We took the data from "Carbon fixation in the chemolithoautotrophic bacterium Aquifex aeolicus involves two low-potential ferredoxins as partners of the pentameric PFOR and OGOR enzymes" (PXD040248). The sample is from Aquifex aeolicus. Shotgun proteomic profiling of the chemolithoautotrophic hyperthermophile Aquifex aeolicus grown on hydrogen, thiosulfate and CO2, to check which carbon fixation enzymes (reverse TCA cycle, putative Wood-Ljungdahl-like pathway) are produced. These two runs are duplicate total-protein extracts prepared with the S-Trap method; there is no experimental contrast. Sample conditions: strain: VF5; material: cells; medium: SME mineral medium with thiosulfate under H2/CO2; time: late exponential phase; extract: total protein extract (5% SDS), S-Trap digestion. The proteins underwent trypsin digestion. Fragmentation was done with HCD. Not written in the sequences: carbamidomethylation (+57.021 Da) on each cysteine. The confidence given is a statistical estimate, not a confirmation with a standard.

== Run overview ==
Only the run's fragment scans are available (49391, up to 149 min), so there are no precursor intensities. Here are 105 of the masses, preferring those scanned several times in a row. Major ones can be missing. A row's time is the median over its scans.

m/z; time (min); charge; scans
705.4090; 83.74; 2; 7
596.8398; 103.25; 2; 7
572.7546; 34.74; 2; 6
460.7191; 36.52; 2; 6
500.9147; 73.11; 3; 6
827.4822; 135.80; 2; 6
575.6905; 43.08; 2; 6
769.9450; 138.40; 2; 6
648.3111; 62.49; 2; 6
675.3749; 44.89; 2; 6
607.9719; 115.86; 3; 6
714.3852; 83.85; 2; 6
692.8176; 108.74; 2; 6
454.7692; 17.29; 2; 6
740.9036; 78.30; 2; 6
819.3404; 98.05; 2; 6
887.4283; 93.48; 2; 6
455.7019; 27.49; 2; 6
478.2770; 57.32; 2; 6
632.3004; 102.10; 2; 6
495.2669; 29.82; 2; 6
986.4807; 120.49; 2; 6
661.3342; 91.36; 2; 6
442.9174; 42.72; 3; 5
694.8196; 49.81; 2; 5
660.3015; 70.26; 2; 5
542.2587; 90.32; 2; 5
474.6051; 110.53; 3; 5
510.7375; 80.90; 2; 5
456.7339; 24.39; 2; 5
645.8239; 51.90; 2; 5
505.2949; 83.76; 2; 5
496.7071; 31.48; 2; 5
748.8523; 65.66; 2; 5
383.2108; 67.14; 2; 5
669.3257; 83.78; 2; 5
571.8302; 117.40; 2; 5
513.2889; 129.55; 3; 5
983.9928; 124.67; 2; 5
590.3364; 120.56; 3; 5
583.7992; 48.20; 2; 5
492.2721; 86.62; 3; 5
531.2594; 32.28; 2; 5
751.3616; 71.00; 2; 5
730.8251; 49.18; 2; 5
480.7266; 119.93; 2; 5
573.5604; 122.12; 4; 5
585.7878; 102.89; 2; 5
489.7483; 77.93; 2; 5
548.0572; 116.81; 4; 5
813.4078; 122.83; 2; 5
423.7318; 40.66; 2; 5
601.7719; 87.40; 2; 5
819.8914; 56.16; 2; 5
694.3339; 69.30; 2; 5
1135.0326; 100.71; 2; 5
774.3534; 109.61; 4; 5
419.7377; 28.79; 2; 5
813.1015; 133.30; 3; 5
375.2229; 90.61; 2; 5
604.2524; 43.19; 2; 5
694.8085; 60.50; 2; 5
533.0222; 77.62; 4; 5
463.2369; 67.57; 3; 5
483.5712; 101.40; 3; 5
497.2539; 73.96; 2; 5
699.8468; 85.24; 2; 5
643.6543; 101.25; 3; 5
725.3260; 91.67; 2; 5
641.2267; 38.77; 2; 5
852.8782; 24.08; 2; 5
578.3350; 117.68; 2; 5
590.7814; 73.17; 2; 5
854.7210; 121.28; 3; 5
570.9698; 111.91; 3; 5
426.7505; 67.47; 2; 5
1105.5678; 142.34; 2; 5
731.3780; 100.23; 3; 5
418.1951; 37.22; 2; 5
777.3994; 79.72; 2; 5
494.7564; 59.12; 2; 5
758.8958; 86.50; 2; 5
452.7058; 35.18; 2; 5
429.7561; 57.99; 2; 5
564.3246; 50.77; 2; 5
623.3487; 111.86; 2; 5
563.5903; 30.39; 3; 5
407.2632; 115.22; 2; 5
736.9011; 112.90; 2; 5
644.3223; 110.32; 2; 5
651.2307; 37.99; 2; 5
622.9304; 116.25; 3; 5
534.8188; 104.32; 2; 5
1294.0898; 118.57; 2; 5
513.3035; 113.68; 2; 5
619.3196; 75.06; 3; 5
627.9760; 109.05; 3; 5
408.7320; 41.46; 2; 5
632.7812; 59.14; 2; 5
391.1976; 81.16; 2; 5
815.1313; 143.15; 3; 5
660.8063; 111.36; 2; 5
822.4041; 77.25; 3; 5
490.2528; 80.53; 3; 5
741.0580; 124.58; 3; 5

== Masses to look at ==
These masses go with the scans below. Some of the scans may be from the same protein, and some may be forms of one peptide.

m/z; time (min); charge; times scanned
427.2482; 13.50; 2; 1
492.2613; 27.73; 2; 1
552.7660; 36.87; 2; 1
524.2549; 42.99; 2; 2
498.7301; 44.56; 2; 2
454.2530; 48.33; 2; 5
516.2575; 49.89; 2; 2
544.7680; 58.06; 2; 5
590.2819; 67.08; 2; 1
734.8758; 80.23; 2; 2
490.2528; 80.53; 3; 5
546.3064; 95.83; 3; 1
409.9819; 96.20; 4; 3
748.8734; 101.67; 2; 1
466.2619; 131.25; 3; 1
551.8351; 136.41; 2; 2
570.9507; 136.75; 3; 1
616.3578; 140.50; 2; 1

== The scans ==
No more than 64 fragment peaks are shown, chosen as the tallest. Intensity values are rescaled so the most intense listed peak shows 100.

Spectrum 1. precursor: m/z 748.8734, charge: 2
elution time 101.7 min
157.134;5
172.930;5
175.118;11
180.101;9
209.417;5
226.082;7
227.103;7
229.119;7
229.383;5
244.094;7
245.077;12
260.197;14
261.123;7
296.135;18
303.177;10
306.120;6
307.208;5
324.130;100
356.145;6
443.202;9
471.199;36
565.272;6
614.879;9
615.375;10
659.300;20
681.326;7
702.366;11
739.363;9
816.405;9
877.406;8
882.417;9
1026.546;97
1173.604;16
Interpreted peaks: 324.130: b3, 1026.546: y9, 471.199: b4, 296.135: a3, 1173.604: y10, 260.197: y2, 702.366: y6, 882.417: b8, 816.405: y7, 443.202: a4, 227.103: internal PE, 356.145: internal PEE, 306.120: b3-H2O
Suggested sequence: (+27.99)-GTHFPINSPEELK
Conf.: 85%
Source protein: Bacterio-opsin activator (aq_2056, O67839)

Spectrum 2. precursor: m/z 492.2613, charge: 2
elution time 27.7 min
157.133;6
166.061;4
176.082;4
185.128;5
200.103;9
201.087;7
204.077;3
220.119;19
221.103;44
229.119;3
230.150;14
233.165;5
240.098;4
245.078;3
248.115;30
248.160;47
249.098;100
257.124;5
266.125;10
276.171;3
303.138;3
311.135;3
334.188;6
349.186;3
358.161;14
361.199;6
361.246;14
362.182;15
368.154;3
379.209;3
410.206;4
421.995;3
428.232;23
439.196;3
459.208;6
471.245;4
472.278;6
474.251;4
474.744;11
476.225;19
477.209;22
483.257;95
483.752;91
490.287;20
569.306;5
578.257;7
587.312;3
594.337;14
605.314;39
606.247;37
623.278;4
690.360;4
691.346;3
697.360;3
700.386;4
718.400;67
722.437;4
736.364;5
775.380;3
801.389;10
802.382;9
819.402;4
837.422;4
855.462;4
Interpreted peaks: 249.098: b2-NH3, 483.257: precursor-H2O++, 483.752: precursor-NH3++, 718.400: y6, 248.160: y2, 605.314: y5, 606.247: b5-NH3, 248.115: b2-H2O, 428.232: y7++, 477.209: b4-NH3, 490.287: y4, 476.225: b4-H2O, 362.182: b3-NH3, 358.161: internal IDE, 361.246: y3, 230.150: y2-H2O, 266.125: b2, 472.278: y4-H2O, 361.199: b3-H2O, 459.208: internal DELT, 736.364: b6, 623.278: b5, 855.462: y7, 471.245: internal IDEL, 700.386: y6-H2O, 819.402: b7-H2O, 410.206: b7-H2O++, 379.209: b3, 303.138: b5-H2O++, 229.119: internal ID, 245.078: internal DE
Suggested sequence: QHIDELTK
Conf.: 99%
Source protein: Bacterio-opsin activator (aq_2056, O67839)

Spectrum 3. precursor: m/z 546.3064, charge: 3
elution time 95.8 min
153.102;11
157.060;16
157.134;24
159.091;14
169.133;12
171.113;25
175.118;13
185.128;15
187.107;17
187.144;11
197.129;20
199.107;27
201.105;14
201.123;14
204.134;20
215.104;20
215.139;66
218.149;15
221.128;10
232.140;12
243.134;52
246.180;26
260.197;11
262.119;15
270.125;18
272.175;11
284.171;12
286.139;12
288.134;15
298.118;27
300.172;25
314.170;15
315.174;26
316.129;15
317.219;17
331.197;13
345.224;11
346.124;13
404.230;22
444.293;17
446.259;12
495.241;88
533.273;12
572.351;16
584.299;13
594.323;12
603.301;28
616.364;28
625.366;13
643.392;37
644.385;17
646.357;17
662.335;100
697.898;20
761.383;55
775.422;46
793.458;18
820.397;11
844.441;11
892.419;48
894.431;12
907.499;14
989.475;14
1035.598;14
Interpreted peaks: 215.139: a2, 243.134: b2, 616.364: y11++, 697.898: y12++, 793.458: y7, 1035.598: y9, 907.499: y8, 584.299: b5-H2O, 625.366: y5, 284.171: y2
Suggested sequence: IEYPVKNPADLLHK
Conf.: 99%
Source protein: Bacterio-opsin activator (aq_2056, O67839)

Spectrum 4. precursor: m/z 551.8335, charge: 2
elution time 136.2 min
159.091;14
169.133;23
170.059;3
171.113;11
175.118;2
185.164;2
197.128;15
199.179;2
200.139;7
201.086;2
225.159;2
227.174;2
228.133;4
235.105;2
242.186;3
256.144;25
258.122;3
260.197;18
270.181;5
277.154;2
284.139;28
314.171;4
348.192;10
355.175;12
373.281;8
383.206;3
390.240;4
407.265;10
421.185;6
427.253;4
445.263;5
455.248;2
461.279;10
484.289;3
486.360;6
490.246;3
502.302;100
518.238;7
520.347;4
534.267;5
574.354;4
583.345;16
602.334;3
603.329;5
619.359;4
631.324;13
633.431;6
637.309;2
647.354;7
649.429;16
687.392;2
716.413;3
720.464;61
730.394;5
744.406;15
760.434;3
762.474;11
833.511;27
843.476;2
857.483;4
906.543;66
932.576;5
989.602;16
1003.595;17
Interpreted peaks: 502.302: y8++, 906.543: y7, 720.464: y6, 284.139: internal PW, 256.144: internal PW-CO, 169.133: a2, 260.197: y2, 1003.595: y8, 649.429: y5, 197.128: b2, 744.406: internal PWAYLL, 159.091: imm(W), 631.324: internal PWAYL, 355.175: internal PWA, 348.192: internal AYL, 461.279: internal AYLL, 373.281: y3, 518.238: internal PWAY, 421.185: internal WAY, 486.360: y4, 445.263: y7-NH3++, 730.394: b6, 534.267: internal WAYL, 390.240: internal YLL, 383.206: b3, 258.122: internal WA, 242.186: y2-H2O, 227.174: internal LL, 277.154: internal YL, 199.179: internal LL-CO, 843.476: b7, 235.105: internal AY
Suggested sequence: VPWAYLLLK
Conf.: 90%
Source protein: Bacterio-opsin activator (aq_2056, O67839)

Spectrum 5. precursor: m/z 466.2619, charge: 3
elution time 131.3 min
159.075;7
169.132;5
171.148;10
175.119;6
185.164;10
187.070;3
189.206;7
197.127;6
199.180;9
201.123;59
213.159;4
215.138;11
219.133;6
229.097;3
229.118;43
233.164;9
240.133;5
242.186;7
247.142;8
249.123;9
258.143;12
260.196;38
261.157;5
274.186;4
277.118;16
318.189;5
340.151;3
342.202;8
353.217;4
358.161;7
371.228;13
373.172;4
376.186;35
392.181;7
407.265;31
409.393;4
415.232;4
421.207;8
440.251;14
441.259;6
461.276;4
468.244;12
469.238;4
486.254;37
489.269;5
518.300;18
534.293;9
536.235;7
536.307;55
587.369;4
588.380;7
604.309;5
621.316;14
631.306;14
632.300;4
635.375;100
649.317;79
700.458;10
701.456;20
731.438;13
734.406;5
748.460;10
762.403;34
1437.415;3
Interpreted peaks: 635.375: y5, 649.317: b5, 201.123: internal ID-CO, 536.307: y4, 229.118: internal ID, 260.196: y2, 486.254: b4, 376.186: internal VEF, 762.403: b6, 407.265: y3, 518.300: y4-H2O, 277.118: internal EF, 631.306: b5-H2O, 731.438: y6-NH3, 371.228: b3, 468.244: b4-H2O, 258.143: b2, 185.164: internal LV-CO, 748.460: y6, 249.123: internal EF-CO, 233.164: internal FL-CO, 342.202: internal LVE, 242.186: y2-H2O, 392.181: internal IDY, 358.161: internal EID, 489.269: internal LVEF, 734.406: a6, 261.157: internal FL, 318.189: y5++, 240.133: b2-H2O, 213.159: internal LV, 353.217: b3-H2O, 340.151: internal EID-H2O
Suggested sequence: KEIDYLVEFLK
Conf.: 98%
Source protein: ABC transporter (abcT2, O66871)

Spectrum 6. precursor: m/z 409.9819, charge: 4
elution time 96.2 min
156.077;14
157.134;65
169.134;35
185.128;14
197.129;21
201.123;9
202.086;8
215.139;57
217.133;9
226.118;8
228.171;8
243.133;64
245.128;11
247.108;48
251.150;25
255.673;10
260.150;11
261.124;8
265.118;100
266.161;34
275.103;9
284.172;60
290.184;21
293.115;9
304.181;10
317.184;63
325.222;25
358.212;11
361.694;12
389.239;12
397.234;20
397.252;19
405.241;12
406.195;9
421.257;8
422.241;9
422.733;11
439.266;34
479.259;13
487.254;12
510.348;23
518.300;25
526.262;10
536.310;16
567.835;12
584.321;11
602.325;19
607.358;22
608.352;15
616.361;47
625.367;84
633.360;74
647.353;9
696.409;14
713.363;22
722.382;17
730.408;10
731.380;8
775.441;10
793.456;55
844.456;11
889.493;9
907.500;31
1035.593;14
The same neutral mass as scan 3, at another charge and at about the same time. Shared peaks include scan 3's b2, y2, y5, y7, y8, y9 and y11++.
Interpreted peaks: 265.118: internal EY-CO, 625.367: y5, 243.133: b2, 284.172: y2, 215.139: a2, 793.456: y7, 616.361: y11++, 169.134: internal PV-CO, 439.266: internal PVKN, 266.161: y2-H2O, 907.500: y8, 251.150: internal LH, 518.300: y9++, 325.222: internal PVK, 607.358: y5-H2O, 197.129: internal PV, 397.234: y7++, 397.252: y3, 696.409: y6, 1035.593: y9, 479.259: internal DLLH, 567.835: y10++, 844.456: b7, 422.733: b7++, 775.441: y7-H2O, 255.673: y4++, 730.408: b6, 304.181: y5-H2O++, 293.115: internal EY, 275.103: internal EY-H2O, 406.195: b3, 647.353: internal PADLLH, 889.493: y8-H2O, 228.171: internal VK, 261.124: internal YP
Suggested sequence: IEYPVKNPADLLHK
Conf.: 99%
Source protein: Bacterio-opsin activator (aq_2056, O67839)

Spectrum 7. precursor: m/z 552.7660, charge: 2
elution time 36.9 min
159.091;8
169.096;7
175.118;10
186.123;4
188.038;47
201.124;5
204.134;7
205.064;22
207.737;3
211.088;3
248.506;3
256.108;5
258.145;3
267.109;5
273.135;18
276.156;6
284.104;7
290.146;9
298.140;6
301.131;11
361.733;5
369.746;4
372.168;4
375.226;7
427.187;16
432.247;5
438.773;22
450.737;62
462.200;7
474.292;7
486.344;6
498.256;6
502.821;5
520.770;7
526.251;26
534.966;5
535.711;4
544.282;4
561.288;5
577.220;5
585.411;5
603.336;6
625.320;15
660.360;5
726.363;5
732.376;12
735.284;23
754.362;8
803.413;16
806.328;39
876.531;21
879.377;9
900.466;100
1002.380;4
Interpreted peaks: 900.466: y8, 450.737: y8++, 526.251: internal PAEEV, 205.064: b2, 803.413: y7, 625.320: internal PAEEVV, 732.376: y6, 375.226: y3, 284.104: b3-H2O, 474.292: y4, 520.770: precursor-CH4SO++, 603.336: y5, 298.140: internal PAE, 276.156: y2, 258.145: y2-H2O
Suggested sequence: GM(+15.99)PAEEVVEK
Conf.: 99%
Source protein: Bacterio-opsin activator (aq_2056, O67839)

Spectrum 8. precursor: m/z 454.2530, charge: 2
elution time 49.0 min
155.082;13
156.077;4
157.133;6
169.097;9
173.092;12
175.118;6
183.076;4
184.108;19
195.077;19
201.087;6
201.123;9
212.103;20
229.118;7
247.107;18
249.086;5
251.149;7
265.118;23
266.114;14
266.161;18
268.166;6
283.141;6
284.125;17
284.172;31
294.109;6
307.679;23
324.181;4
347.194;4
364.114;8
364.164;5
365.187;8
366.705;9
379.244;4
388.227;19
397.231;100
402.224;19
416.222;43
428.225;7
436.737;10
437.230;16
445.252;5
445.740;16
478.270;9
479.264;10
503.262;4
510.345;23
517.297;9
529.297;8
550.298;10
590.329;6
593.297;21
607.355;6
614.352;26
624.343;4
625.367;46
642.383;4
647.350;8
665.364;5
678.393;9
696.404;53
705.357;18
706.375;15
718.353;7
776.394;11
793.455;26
Against scan 3, the neutral mass is about 729.41 Da lighter. Recurring here: that scan's y2, y5 and y7.
Interpreted peaks: 397.231: y7++, 696.404: y6, 625.367: y5, 284.172: y2, 793.455: y7, 510.345: y4, 212.103: b2, 388.227: y7-H2O++, 195.077: b2-NH3, 184.108: a2, 266.161: y2-H2O, 284.125: internal PAD, 445.740: precursor-NH3++, 266.114: b3-NH3, 479.264: internal DLLH, 678.393: y6-H2O, 201.123: internal DL-CO, 169.097: internal PA, 647.350: internal PADLLH, 251.149: internal LH, 229.118: internal DL, 607.355: y5-H2O, 283.141: b3, 445.252: precursor-H2O++, 624.343: b6, 379.244: y3-H2O
Suggested sequence: NPADLLHK
Conf.: 99%
Source protein: Bacterio-opsin activator (aq_2056, O67839)

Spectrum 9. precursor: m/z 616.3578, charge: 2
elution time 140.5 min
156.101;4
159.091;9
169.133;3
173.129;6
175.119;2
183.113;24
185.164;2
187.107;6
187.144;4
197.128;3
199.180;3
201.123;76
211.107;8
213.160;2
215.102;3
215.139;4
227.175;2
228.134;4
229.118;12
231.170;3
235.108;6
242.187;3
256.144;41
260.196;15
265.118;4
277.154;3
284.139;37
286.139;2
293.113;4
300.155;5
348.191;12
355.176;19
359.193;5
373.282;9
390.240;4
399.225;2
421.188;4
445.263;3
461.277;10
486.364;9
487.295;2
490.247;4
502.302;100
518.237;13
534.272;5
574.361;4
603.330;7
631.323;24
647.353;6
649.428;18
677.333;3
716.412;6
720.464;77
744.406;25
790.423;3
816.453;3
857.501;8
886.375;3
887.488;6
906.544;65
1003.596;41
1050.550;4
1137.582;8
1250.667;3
Compared with scan 4, this peptide measures about 129.05 Da heavier. Shared peaks include scan 4's y2, y3, y4, y5, y6, y7, y8 and y8++.
Interpreted peaks: 502.302: y8++, 720.464: y6, 201.123: a2, 906.544: y7, 256.144: internal PW-CO, 1003.596: y8, 284.139: internal PW, 744.406: internal PWAYLL, 631.323: internal PWAYL, 355.176: internal PWA, 649.428: y5, 260.196: y2, 518.237: internal PWAY, 229.118: b2, 348.191: internal AYL, 461.277: internal AYLL, 373.282: y3, 159.091: imm(W), 486.364: y4, 211.107: b2-H2O, 235.108: internal AY, 534.272: internal WAYL, 390.240: internal YLL, 421.188: internal WAY, 242.187: y2-H2O, 277.154: internal YL, 169.133: internal VP-CO, 445.263: y7-NH3++, 199.180: internal LL-CO, 197.128: internal VP, 227.175: internal LL
Suggested sequence: EVPWAYLLLK
Conf.: 99%
Source protein: Bacterio-opsin activator (aq_2056, O67839)

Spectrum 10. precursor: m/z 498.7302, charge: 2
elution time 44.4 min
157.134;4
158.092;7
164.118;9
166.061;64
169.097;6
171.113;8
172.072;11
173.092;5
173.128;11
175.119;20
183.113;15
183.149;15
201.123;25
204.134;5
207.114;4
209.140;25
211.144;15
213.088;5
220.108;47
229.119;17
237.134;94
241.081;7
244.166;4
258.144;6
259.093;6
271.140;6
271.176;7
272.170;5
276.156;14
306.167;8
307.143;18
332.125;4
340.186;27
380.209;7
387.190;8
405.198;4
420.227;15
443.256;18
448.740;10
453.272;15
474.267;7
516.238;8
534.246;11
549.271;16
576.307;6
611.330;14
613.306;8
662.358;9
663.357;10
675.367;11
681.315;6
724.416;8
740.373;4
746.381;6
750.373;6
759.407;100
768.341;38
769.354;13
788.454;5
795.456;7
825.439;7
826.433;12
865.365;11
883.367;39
Interpreted peaks: 883.367: y7, 768.341: y6, 201.123: a2, 229.119: b2, 276.156: y2, 534.246: y4, 865.365: y7-H2O, 387.190: y3-H2O, 516.238: y4-H2O, 681.315: y5, 258.144: y2-H2O, 405.198: y3
Suggested sequence: LDSFEEEK
Conf.: 99%
Source protein: Flagellar assembly protein FliH/Type III secretion system HrpE domain-containing protein (aq_1596, O67532)
Likely also present: VHPIELCK (2+, m/z 498.27): 237.134: b2, 307.143: y2, 420.227: y3, 549.271: y4, 662.358: y5, 759.407: y6

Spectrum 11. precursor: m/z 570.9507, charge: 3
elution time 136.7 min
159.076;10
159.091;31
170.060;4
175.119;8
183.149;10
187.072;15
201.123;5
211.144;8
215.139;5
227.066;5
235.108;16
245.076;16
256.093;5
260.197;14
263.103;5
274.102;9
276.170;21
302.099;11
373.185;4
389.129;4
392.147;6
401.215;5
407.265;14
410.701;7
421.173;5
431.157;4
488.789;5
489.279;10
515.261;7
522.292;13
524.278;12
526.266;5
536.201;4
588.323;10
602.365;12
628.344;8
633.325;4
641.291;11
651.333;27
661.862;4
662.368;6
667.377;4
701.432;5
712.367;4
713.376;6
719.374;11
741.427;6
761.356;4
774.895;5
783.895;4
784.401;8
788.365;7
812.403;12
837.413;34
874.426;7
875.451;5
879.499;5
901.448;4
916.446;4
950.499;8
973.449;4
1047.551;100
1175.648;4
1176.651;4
Interpreted peaks: 1047.551: y8, 837.413: y6, 159.091: imm(W), 651.333: y5, 276.170: internal FK, 245.076: internal ED, 235.108: internal DF-CO, 187.072: internal GE, 260.197: y2, 407.265: y3, 522.292: y4, 812.403: y13++, 524.278: y8++, 641.291: internal PLWED, 719.374: y11++, 302.099: internal GED, 588.323: y9++, 183.149: internal PL-CO, 159.076: internal GE-CO, 274.102: b3, 950.499: y7, 211.144: internal PL, 788.365: internal PLWEDF, 410.701: y6-NH3++, 874.426: b8, 392.147: internal EDF, 662.368: y10++ M+1, 774.895: y12-H2O++, 526.266: internal PLWE, 263.103: internal DF, 227.066: internal ED-H2O, 256.093: b3-H2O, 431.157: internal WED, 536.201: b5, 1176.651: y9 M+1, 633.325: y5-H2O, 761.356: b7, 1175.648: y9, 783.895: y12++, 661.862: y10++, 389.129: b4
Suggested sequence: SGEDFKPLWEDFLK
Conf.: 99%
Source protein: Flagellar assembly protein FliH/Type III secretion system HrpE domain-containing protein (aq_1596, O67532)

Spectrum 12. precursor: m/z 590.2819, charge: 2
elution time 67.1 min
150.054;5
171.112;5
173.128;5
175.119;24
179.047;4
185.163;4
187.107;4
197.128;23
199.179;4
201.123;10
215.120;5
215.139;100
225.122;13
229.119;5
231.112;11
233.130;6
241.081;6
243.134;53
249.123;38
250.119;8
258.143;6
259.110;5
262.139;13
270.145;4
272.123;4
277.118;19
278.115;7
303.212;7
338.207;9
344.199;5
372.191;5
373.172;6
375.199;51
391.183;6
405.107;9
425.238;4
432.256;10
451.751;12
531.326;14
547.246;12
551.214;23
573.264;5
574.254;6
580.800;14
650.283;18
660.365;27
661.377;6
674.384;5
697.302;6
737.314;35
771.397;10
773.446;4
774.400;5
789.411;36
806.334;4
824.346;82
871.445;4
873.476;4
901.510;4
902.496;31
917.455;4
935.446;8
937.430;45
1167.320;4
Interpreted peaks: 215.139: a2, 824.346: y7, 243.134: b2, 937.430: y8, 737.314: y6, 551.214: y4, 650.283: y5, 262.139: y2, 225.122: b2-H2O, 201.123: internal LS, 405.107: internal CED, 338.207: b3-H2O, 391.183: y3, 373.172: y3-H2O, 173.128: internal LS-CO, 187.107: internal SV, 425.238: b4-H2O, 806.334: y7-H2O
Suggested sequence: ELLSSVCEDK
Conf.: 99%
Source protein: ABC transporter (abcT2, O66871)

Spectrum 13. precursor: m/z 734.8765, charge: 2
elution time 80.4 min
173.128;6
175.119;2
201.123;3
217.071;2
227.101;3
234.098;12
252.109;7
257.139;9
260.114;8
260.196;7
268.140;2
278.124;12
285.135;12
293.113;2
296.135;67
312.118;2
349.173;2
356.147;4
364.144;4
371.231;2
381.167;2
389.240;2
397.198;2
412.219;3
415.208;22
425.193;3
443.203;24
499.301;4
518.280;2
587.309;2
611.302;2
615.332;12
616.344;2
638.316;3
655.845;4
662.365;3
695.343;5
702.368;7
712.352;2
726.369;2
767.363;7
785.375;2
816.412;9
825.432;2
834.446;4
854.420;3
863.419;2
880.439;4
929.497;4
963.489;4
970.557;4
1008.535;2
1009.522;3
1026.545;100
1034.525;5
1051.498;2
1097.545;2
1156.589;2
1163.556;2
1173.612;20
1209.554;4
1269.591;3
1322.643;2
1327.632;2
Compared with scan 1, the neutral mass is about 27.99 Da lighter. Shared peaks include scan 1's y2, y6, y7, y9 and y10. Moved by the same mass: that scan's b3 to 296.135, b4 to 443.203, b8 to 854.420.
Interpreted peaks: 1026.545: y9, 296.135: b3, 443.203: b4, 415.208: a4, 1173.612: y10, 615.332: y5, 285.135: internal HF, 278.124: b3-H2O, 816.412: y7, 257.139: internal HF-CO, 260.196: y2, 702.368: y6, 1209.554: b11, 655.845: y11++, 929.497: y8, 356.147: internal PEE, 1009.522: y9-NH3, 425.193: b4-H2O, 227.101: internal PE, 854.420: b8, 412.219: internal PINS, 638.316: internal PINSPE, 371.231: y3-H2O, 587.309: y10++, 1008.535: y9-H2O, 389.240: y3, 1322.643: b12, 726.369: precursor-NH3++, 518.280: y4, 268.140: a3, 1156.589: y10-NH3
Suggested sequence: GTHFPINSPEELK
Conf.: 99%
Source protein: Bacterio-opsin activator (aq_2056, O67839)
Likely also present: AAYEAETAYPNIR (2+, m/z 734.86): 175.119: y1, 499.301: y4, 662.365: y5, 834.446: y7, 963.489: y8, 1034.525: y9

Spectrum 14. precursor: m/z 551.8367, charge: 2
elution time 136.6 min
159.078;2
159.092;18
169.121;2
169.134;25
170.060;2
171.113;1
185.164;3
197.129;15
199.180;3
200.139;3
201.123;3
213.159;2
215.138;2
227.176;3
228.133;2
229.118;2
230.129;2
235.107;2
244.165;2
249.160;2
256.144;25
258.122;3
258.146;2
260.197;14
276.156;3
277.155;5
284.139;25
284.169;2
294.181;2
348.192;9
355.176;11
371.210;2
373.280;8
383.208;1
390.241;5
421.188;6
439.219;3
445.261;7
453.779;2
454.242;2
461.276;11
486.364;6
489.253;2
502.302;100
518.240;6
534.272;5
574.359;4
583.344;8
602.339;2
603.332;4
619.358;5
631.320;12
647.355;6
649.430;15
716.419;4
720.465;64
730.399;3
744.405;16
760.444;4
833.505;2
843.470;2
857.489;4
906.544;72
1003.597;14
Same precursor as scan 4 and at about the same time. Recurring here: scan 4's y2, y3, y4, y5, y6, y7, y8 and y8++.
Interpreted peaks: 502.302: y8++, 906.544: y7, 720.465: y6, 169.134: a2, 256.144: internal PW-CO, 284.139: internal PW, 159.092: imm(W), 744.405: internal PWAYLL, 197.129: b2, 649.430: y5, 260.197: y2, 1003.597: y8, 631.320: internal PWAYL, 461.276: internal AYLL, 355.176: internal PWA, 348.192: internal AYL, 373.280: y3, 445.261: y7-NH3++, 421.188: internal WAY, 518.240: internal PWAY, 486.364: y4, 390.241: internal YLL, 534.272: internal WAYL, 277.155: internal YL, 258.122: internal WA, 199.180: internal LL-CO, 730.399: b6, 227.176: internal LL, 249.160: internal YL-CO, 230.129: internal WA-CO, 235.107: internal AY, 453.779: y7++, 454.242: b4, 843.470: b7, 383.208: b3
Suggested sequence: VPWAYLLLK
Conf.: 99%
Source protein: Bacterio-opsin activator (aq_2056, O67839)

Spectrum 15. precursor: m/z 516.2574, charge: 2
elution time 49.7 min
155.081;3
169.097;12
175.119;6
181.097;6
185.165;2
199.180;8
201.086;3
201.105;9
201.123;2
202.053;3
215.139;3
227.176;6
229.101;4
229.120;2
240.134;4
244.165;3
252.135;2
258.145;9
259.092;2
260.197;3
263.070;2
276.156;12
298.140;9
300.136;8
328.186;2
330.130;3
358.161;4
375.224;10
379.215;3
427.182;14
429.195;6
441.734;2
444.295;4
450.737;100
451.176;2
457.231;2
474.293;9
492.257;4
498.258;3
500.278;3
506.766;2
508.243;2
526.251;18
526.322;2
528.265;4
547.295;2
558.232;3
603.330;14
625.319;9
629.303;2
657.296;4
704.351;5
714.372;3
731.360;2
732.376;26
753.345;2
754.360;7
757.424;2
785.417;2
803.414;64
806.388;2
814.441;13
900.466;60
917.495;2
Against scan 7, this peptide measures about 73.02 Da lighter. The peaks in common include scan 7's y2, y3, y4, y5, y6, y7, y8 and y8++.
Interpreted peaks: 450.737: y8++, 803.414: y7, 900.466: y8, 732.376: y6, 526.251: internal PAEEV, 427.182: internal PAEE, 603.330: y5, 169.097: internal PA, 276.156: y2, 375.224: y3, 474.293: y4, 258.145: y2-H2O, 201.105: a2, 298.140: internal PAE, 625.319: internal PAEEVV, 300.136: b3, 429.195: internal AEEV, 657.296: b6, 229.101: b2, 358.161: internal EEV, 201.086: internal AE, 714.372: y6-H2O, 330.130: internal AEE, 457.231: internal EEVV, 441.734: y8-H2O++, 328.186: internal EVV, 259.092: internal EE, 229.120: internal EV, 201.123: internal EV-CO
Suggested sequence: MPAEEVVEK
Conf.: 99%
Source protein: Bacterio-opsin activator (aq_2056, O67839)

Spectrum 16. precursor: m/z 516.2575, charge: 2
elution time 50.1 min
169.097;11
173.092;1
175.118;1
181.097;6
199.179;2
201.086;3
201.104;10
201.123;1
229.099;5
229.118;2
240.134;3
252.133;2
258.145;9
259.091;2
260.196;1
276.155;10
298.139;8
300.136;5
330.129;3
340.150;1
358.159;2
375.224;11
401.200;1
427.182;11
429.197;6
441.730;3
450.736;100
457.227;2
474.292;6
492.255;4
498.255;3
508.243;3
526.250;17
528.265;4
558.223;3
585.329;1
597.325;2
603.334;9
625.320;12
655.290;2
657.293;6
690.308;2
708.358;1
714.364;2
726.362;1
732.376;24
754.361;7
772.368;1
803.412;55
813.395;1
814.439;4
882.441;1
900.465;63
Same precursor as scan 15 and at about the same time. The peaks in common include that scan's y2, y3, y4, y5, y6, y7, y8 and y8++.
Interpreted peaks: 450.736: y8++, 900.465: y8, 803.412: y7, 732.376: y6, 526.250: internal PAEEV, 625.320: internal PAEEVV, 427.182: internal PAEE, 169.097: internal PA, 375.224: y3, 276.155: y2, 201.104: a2, 258.145: y2-H2O, 603.334: y5, 298.139: internal PAE, 474.292: y4, 429.197: internal AEEV, 657.293: b6, 300.136: b3, 229.099: b2, 330.129: internal AEE, 441.730: y8-H2O++, 558.223: b5, 201.086: internal AE, 714.364: y6-H2O, 358.159: internal EEV, 259.091: internal EE, 229.118: internal EV, 457.227: internal EEVV, 585.329: y5-H2O, 340.150: internal EEV-H2O, 173.092: internal AE-CO, 201.123: internal EV-CO
Suggested sequence: MPAEEVVEK
Conf.: 99%
Source protein: Bacterio-opsin activator (aq_2056, O67839)

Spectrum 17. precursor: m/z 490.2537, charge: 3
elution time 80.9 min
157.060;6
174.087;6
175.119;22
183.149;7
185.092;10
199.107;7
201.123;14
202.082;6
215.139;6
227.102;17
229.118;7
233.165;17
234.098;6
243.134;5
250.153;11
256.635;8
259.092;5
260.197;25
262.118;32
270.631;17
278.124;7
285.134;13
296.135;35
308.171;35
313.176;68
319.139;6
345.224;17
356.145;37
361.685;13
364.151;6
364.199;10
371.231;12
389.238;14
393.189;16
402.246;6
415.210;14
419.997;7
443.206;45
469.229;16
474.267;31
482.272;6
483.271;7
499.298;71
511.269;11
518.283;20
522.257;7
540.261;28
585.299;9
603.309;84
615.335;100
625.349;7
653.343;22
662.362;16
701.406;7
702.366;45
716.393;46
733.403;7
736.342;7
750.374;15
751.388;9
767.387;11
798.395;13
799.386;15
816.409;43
Same neutral mass as scan 13, at another charge and at about the same time. The peaks in common include scan 13's b3, b4, y2, y3, y4, y5, y6 and y7.
Interpreted peaks: 615.335: y5, 443.206: b4, 702.366: y6, 816.409: y7, 356.145: internal PEE, 308.171: y5++, 296.135: b3, 540.261: b5, 260.197: y2, 653.343: b6, 518.283: y4, 270.631: b5++, 469.229: internal PEEL, 799.386: y7-NH3, 415.210: a4, 389.238: y3, 798.395: y7-H2O, 371.231: y3-H2O, 767.387: b7, 625.349: a6, 278.124: b3-H2O
Suggested sequence: GTHFPINSPEELK
Conf.: 99%
Source protein: Bacterio-opsin activator (aq_2056, O67839)

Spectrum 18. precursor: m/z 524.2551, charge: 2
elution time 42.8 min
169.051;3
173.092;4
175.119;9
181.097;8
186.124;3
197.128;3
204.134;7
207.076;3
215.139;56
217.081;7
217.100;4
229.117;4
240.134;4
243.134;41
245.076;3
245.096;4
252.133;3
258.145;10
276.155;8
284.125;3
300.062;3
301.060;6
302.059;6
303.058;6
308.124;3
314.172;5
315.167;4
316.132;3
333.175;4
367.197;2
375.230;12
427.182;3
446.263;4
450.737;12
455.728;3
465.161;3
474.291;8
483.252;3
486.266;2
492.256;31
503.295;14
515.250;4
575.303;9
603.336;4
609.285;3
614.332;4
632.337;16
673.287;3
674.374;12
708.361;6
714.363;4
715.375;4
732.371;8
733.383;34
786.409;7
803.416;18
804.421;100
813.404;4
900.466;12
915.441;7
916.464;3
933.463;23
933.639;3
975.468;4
Compared with scan 16, the neutral mass is about 16.00 Da heavier. Shared peaks include that scan's y2, y3, y4, y5, y6, y7, y8 and y8++. Moved by the same mass: scan 16's b2 to 245.096, b3 to 316.132, b6 to 673.287.
Interpreted peaks: 492.256: precursor-CH4SO++, 803.416: y7, 450.737: y8++, 900.466: y8, 375.230: y3, 258.145: y2-H2O, 181.097: b2-CH4SO, 474.291: y4, 276.155: y2, 732.371: y6, 708.361: b7-CH4SO, 515.250: precursor-H2O++, 217.100: a2, 603.336: y5, 245.096: b2, 714.363: y6-H2O, 609.285: b6-CH4SO, 316.132: b3, 673.287: b6, 252.133: b3-CH4SO
Suggested sequence: M(+15.99)PAEEVVEK
Conf.: 99%
Source protein: Bacterio-opsin activator (aq_2056, O67839)

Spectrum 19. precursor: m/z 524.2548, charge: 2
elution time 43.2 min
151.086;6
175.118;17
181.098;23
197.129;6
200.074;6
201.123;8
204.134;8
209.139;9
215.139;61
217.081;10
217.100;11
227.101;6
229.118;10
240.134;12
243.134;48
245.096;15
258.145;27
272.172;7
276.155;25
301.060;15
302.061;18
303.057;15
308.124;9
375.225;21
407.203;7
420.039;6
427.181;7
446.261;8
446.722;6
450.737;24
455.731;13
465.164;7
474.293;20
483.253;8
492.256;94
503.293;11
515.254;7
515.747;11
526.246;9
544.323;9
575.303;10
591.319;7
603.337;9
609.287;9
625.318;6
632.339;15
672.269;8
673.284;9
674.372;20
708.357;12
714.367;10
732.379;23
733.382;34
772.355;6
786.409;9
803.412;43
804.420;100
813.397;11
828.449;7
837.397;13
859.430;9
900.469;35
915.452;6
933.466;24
Same precursor as scan 18 and at about the same time. Recurring here: that scan's y2, y3, y4, y5, y6, y7, y8 and y8++.
Interpreted peaks: 492.256: precursor-CH4SO++, 803.412: y7, 900.469: y8, 258.145: y2-H2O, 276.155: y2, 450.737: y8++, 732.379: y6, 181.098: b2-CH4SO, 375.225: y3, 474.293: y4, 245.096: b2, 837.397: b8-CH4SO, 708.357: b7-CH4SO, 217.100: a2, 515.747: precursor-NH3++, 714.367: y6-H2O, 603.337: y5, 673.284: b6, 609.287: b6-CH4SO, 427.181: internal PAEE, 515.254: precursor-H2O++, 772.355: b7, 625.318: internal PAEEVV
Suggested sequence: M(+15.99)PAEEVVEK
Conf.: 99%
Source protein: Bacterio-opsin activator (aq_2056, O67839)

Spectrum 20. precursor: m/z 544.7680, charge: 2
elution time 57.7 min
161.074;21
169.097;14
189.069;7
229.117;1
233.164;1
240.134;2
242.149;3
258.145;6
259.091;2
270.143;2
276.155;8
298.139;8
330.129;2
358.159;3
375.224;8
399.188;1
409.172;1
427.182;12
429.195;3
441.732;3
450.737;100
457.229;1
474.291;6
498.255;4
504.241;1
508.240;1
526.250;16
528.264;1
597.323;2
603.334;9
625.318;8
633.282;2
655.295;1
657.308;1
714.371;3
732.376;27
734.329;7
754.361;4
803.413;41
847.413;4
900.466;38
Relative to scan 7, this peptide measures about 16.00 Da lighter. Recurring here: that scan's y2, y3, y4, y5, y6, y7, y8 and y8++. Shifted by that mass: that scan's b2 to 189.069.
Interpreted peaks: 450.737: y8++, 803.413: y7, 900.466: y8, 732.376: y6, 161.074: a2, 526.250: internal PAEEV, 169.097: internal PA, 427.182: internal PAEE, 603.334: y5, 625.318: internal PAEEVV, 276.155: y2, 298.139: internal PAE, 375.224: y3, 189.069: b2, 474.291: y4, 258.145: y2-H2O, 441.732: y8-H2O++, 714.371: y6-H2O, 358.159: internal EEV, 429.195: internal AEEV, 259.091: internal EE, 330.129: internal AEE, 229.117: internal EV, 457.229: internal EEVV
Suggested sequence: GMPAEEVVEK
Conf.: 99%
Source protein: Bacterio-opsin activator (aq_2056, O67839)

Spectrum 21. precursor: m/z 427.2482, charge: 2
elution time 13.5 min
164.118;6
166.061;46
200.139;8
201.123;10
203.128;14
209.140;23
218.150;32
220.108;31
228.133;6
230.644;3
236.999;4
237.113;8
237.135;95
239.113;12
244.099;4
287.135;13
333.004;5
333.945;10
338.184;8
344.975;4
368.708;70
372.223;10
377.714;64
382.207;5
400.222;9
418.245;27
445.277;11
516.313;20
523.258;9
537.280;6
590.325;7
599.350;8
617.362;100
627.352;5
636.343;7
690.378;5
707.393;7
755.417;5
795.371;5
Interpreted peaks: 617.362: y7, 237.135: b2, 368.708: y8-H2O++, 377.714: y8++, 218.150: y2, 418.245: precursor-H2O++, 209.140: a2, 516.313: y6, 287.135: internal TAGG, 239.113: internal HT, 445.277: y5, 201.123: y2-NH3, 523.258: b6, 599.350: y7-H2O, 338.184: b3, 200.139: y2-H2O, 636.343: b7, 228.133: internal GGI
Suggested sequence: VHTAGGIAK
Conf.: 99%
Source protein: Bacterio-opsin activator (aq_2056, O67839)

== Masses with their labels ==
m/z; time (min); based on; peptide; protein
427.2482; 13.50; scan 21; VHTAGGIAK; Bacterio-opsin activator (O67839)
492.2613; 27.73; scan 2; QHIDELTK; Bacterio-opsin activator (O67839)
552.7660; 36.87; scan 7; GM(+15.99)PAEEVVEK; Bacterio-opsin activator (O67839)
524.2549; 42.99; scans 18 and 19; M(+15.99)PAEEVVEK; Bacterio-opsin activator (O67839)
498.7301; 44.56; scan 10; LDSFEEEK; Flagellar assembly protein FliH/Type III secretion system HrpE domain-containing protein (O67532)
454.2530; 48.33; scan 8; NPADLLHK; Bacterio-opsin activator (O67839)
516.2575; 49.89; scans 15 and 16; MPAEEVVEK; Bacterio-opsin activator (O67839)
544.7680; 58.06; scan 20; GMPAEEVVEK; Bacterio-opsin activator (O67839)
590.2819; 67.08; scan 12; ELLSSVCEDK; abcT2
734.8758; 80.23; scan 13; GTHFPINSPEELK; Bacterio-opsin activator (O67839)
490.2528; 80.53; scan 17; GTHFPINSPEELK; Bacterio-opsin activator (O67839)
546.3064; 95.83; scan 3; IEYPVKNPADLLHK; Bacterio-opsin activator (O67839)
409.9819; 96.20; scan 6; IEYPVKNPADLLHK; Bacterio-opsin activator (O67839)
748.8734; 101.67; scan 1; (+27.99)-GTHFPINSPEELK; Bacterio-opsin activator (O67839)
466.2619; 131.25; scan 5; KEIDYLVEFLK; abcT2
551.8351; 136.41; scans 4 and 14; VPWAYLLLK; Bacterio-opsin activator (O67839)
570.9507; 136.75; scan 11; SGEDFKPLWEDFLK; Flagellar assembly protein FliH/Type III secretion system HrpE domain-containing protein (O67532)
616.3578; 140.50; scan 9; EVPWAYLLLK; Bacterio-opsin activator (O67839)

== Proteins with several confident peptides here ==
- Scans 1, 2, 3, 4, 6, 7, 8, 9, 13, 14, 15, 16, 17, 18, 19, 20 and 21: 9 peptides of Bacterio-opsin activator (aq_2056, O67839). These scans cover residues 92-99, 107-115, 142-151, 155-167 and 177-200 of its 211 residues.
- Scans 5 and 12: 2 peptides of ABC transporter (abcT2, O66871). These scans cover residues 96-116 of its 232 residues.
- Scans 10 and 11: 2 peptides of Flagellar assembly protein FliH/Type III secretion system HrpE domain-containing protein (aq_1596, O67532). These scans cover residues 2-15 and 53-60 of its 227 residues.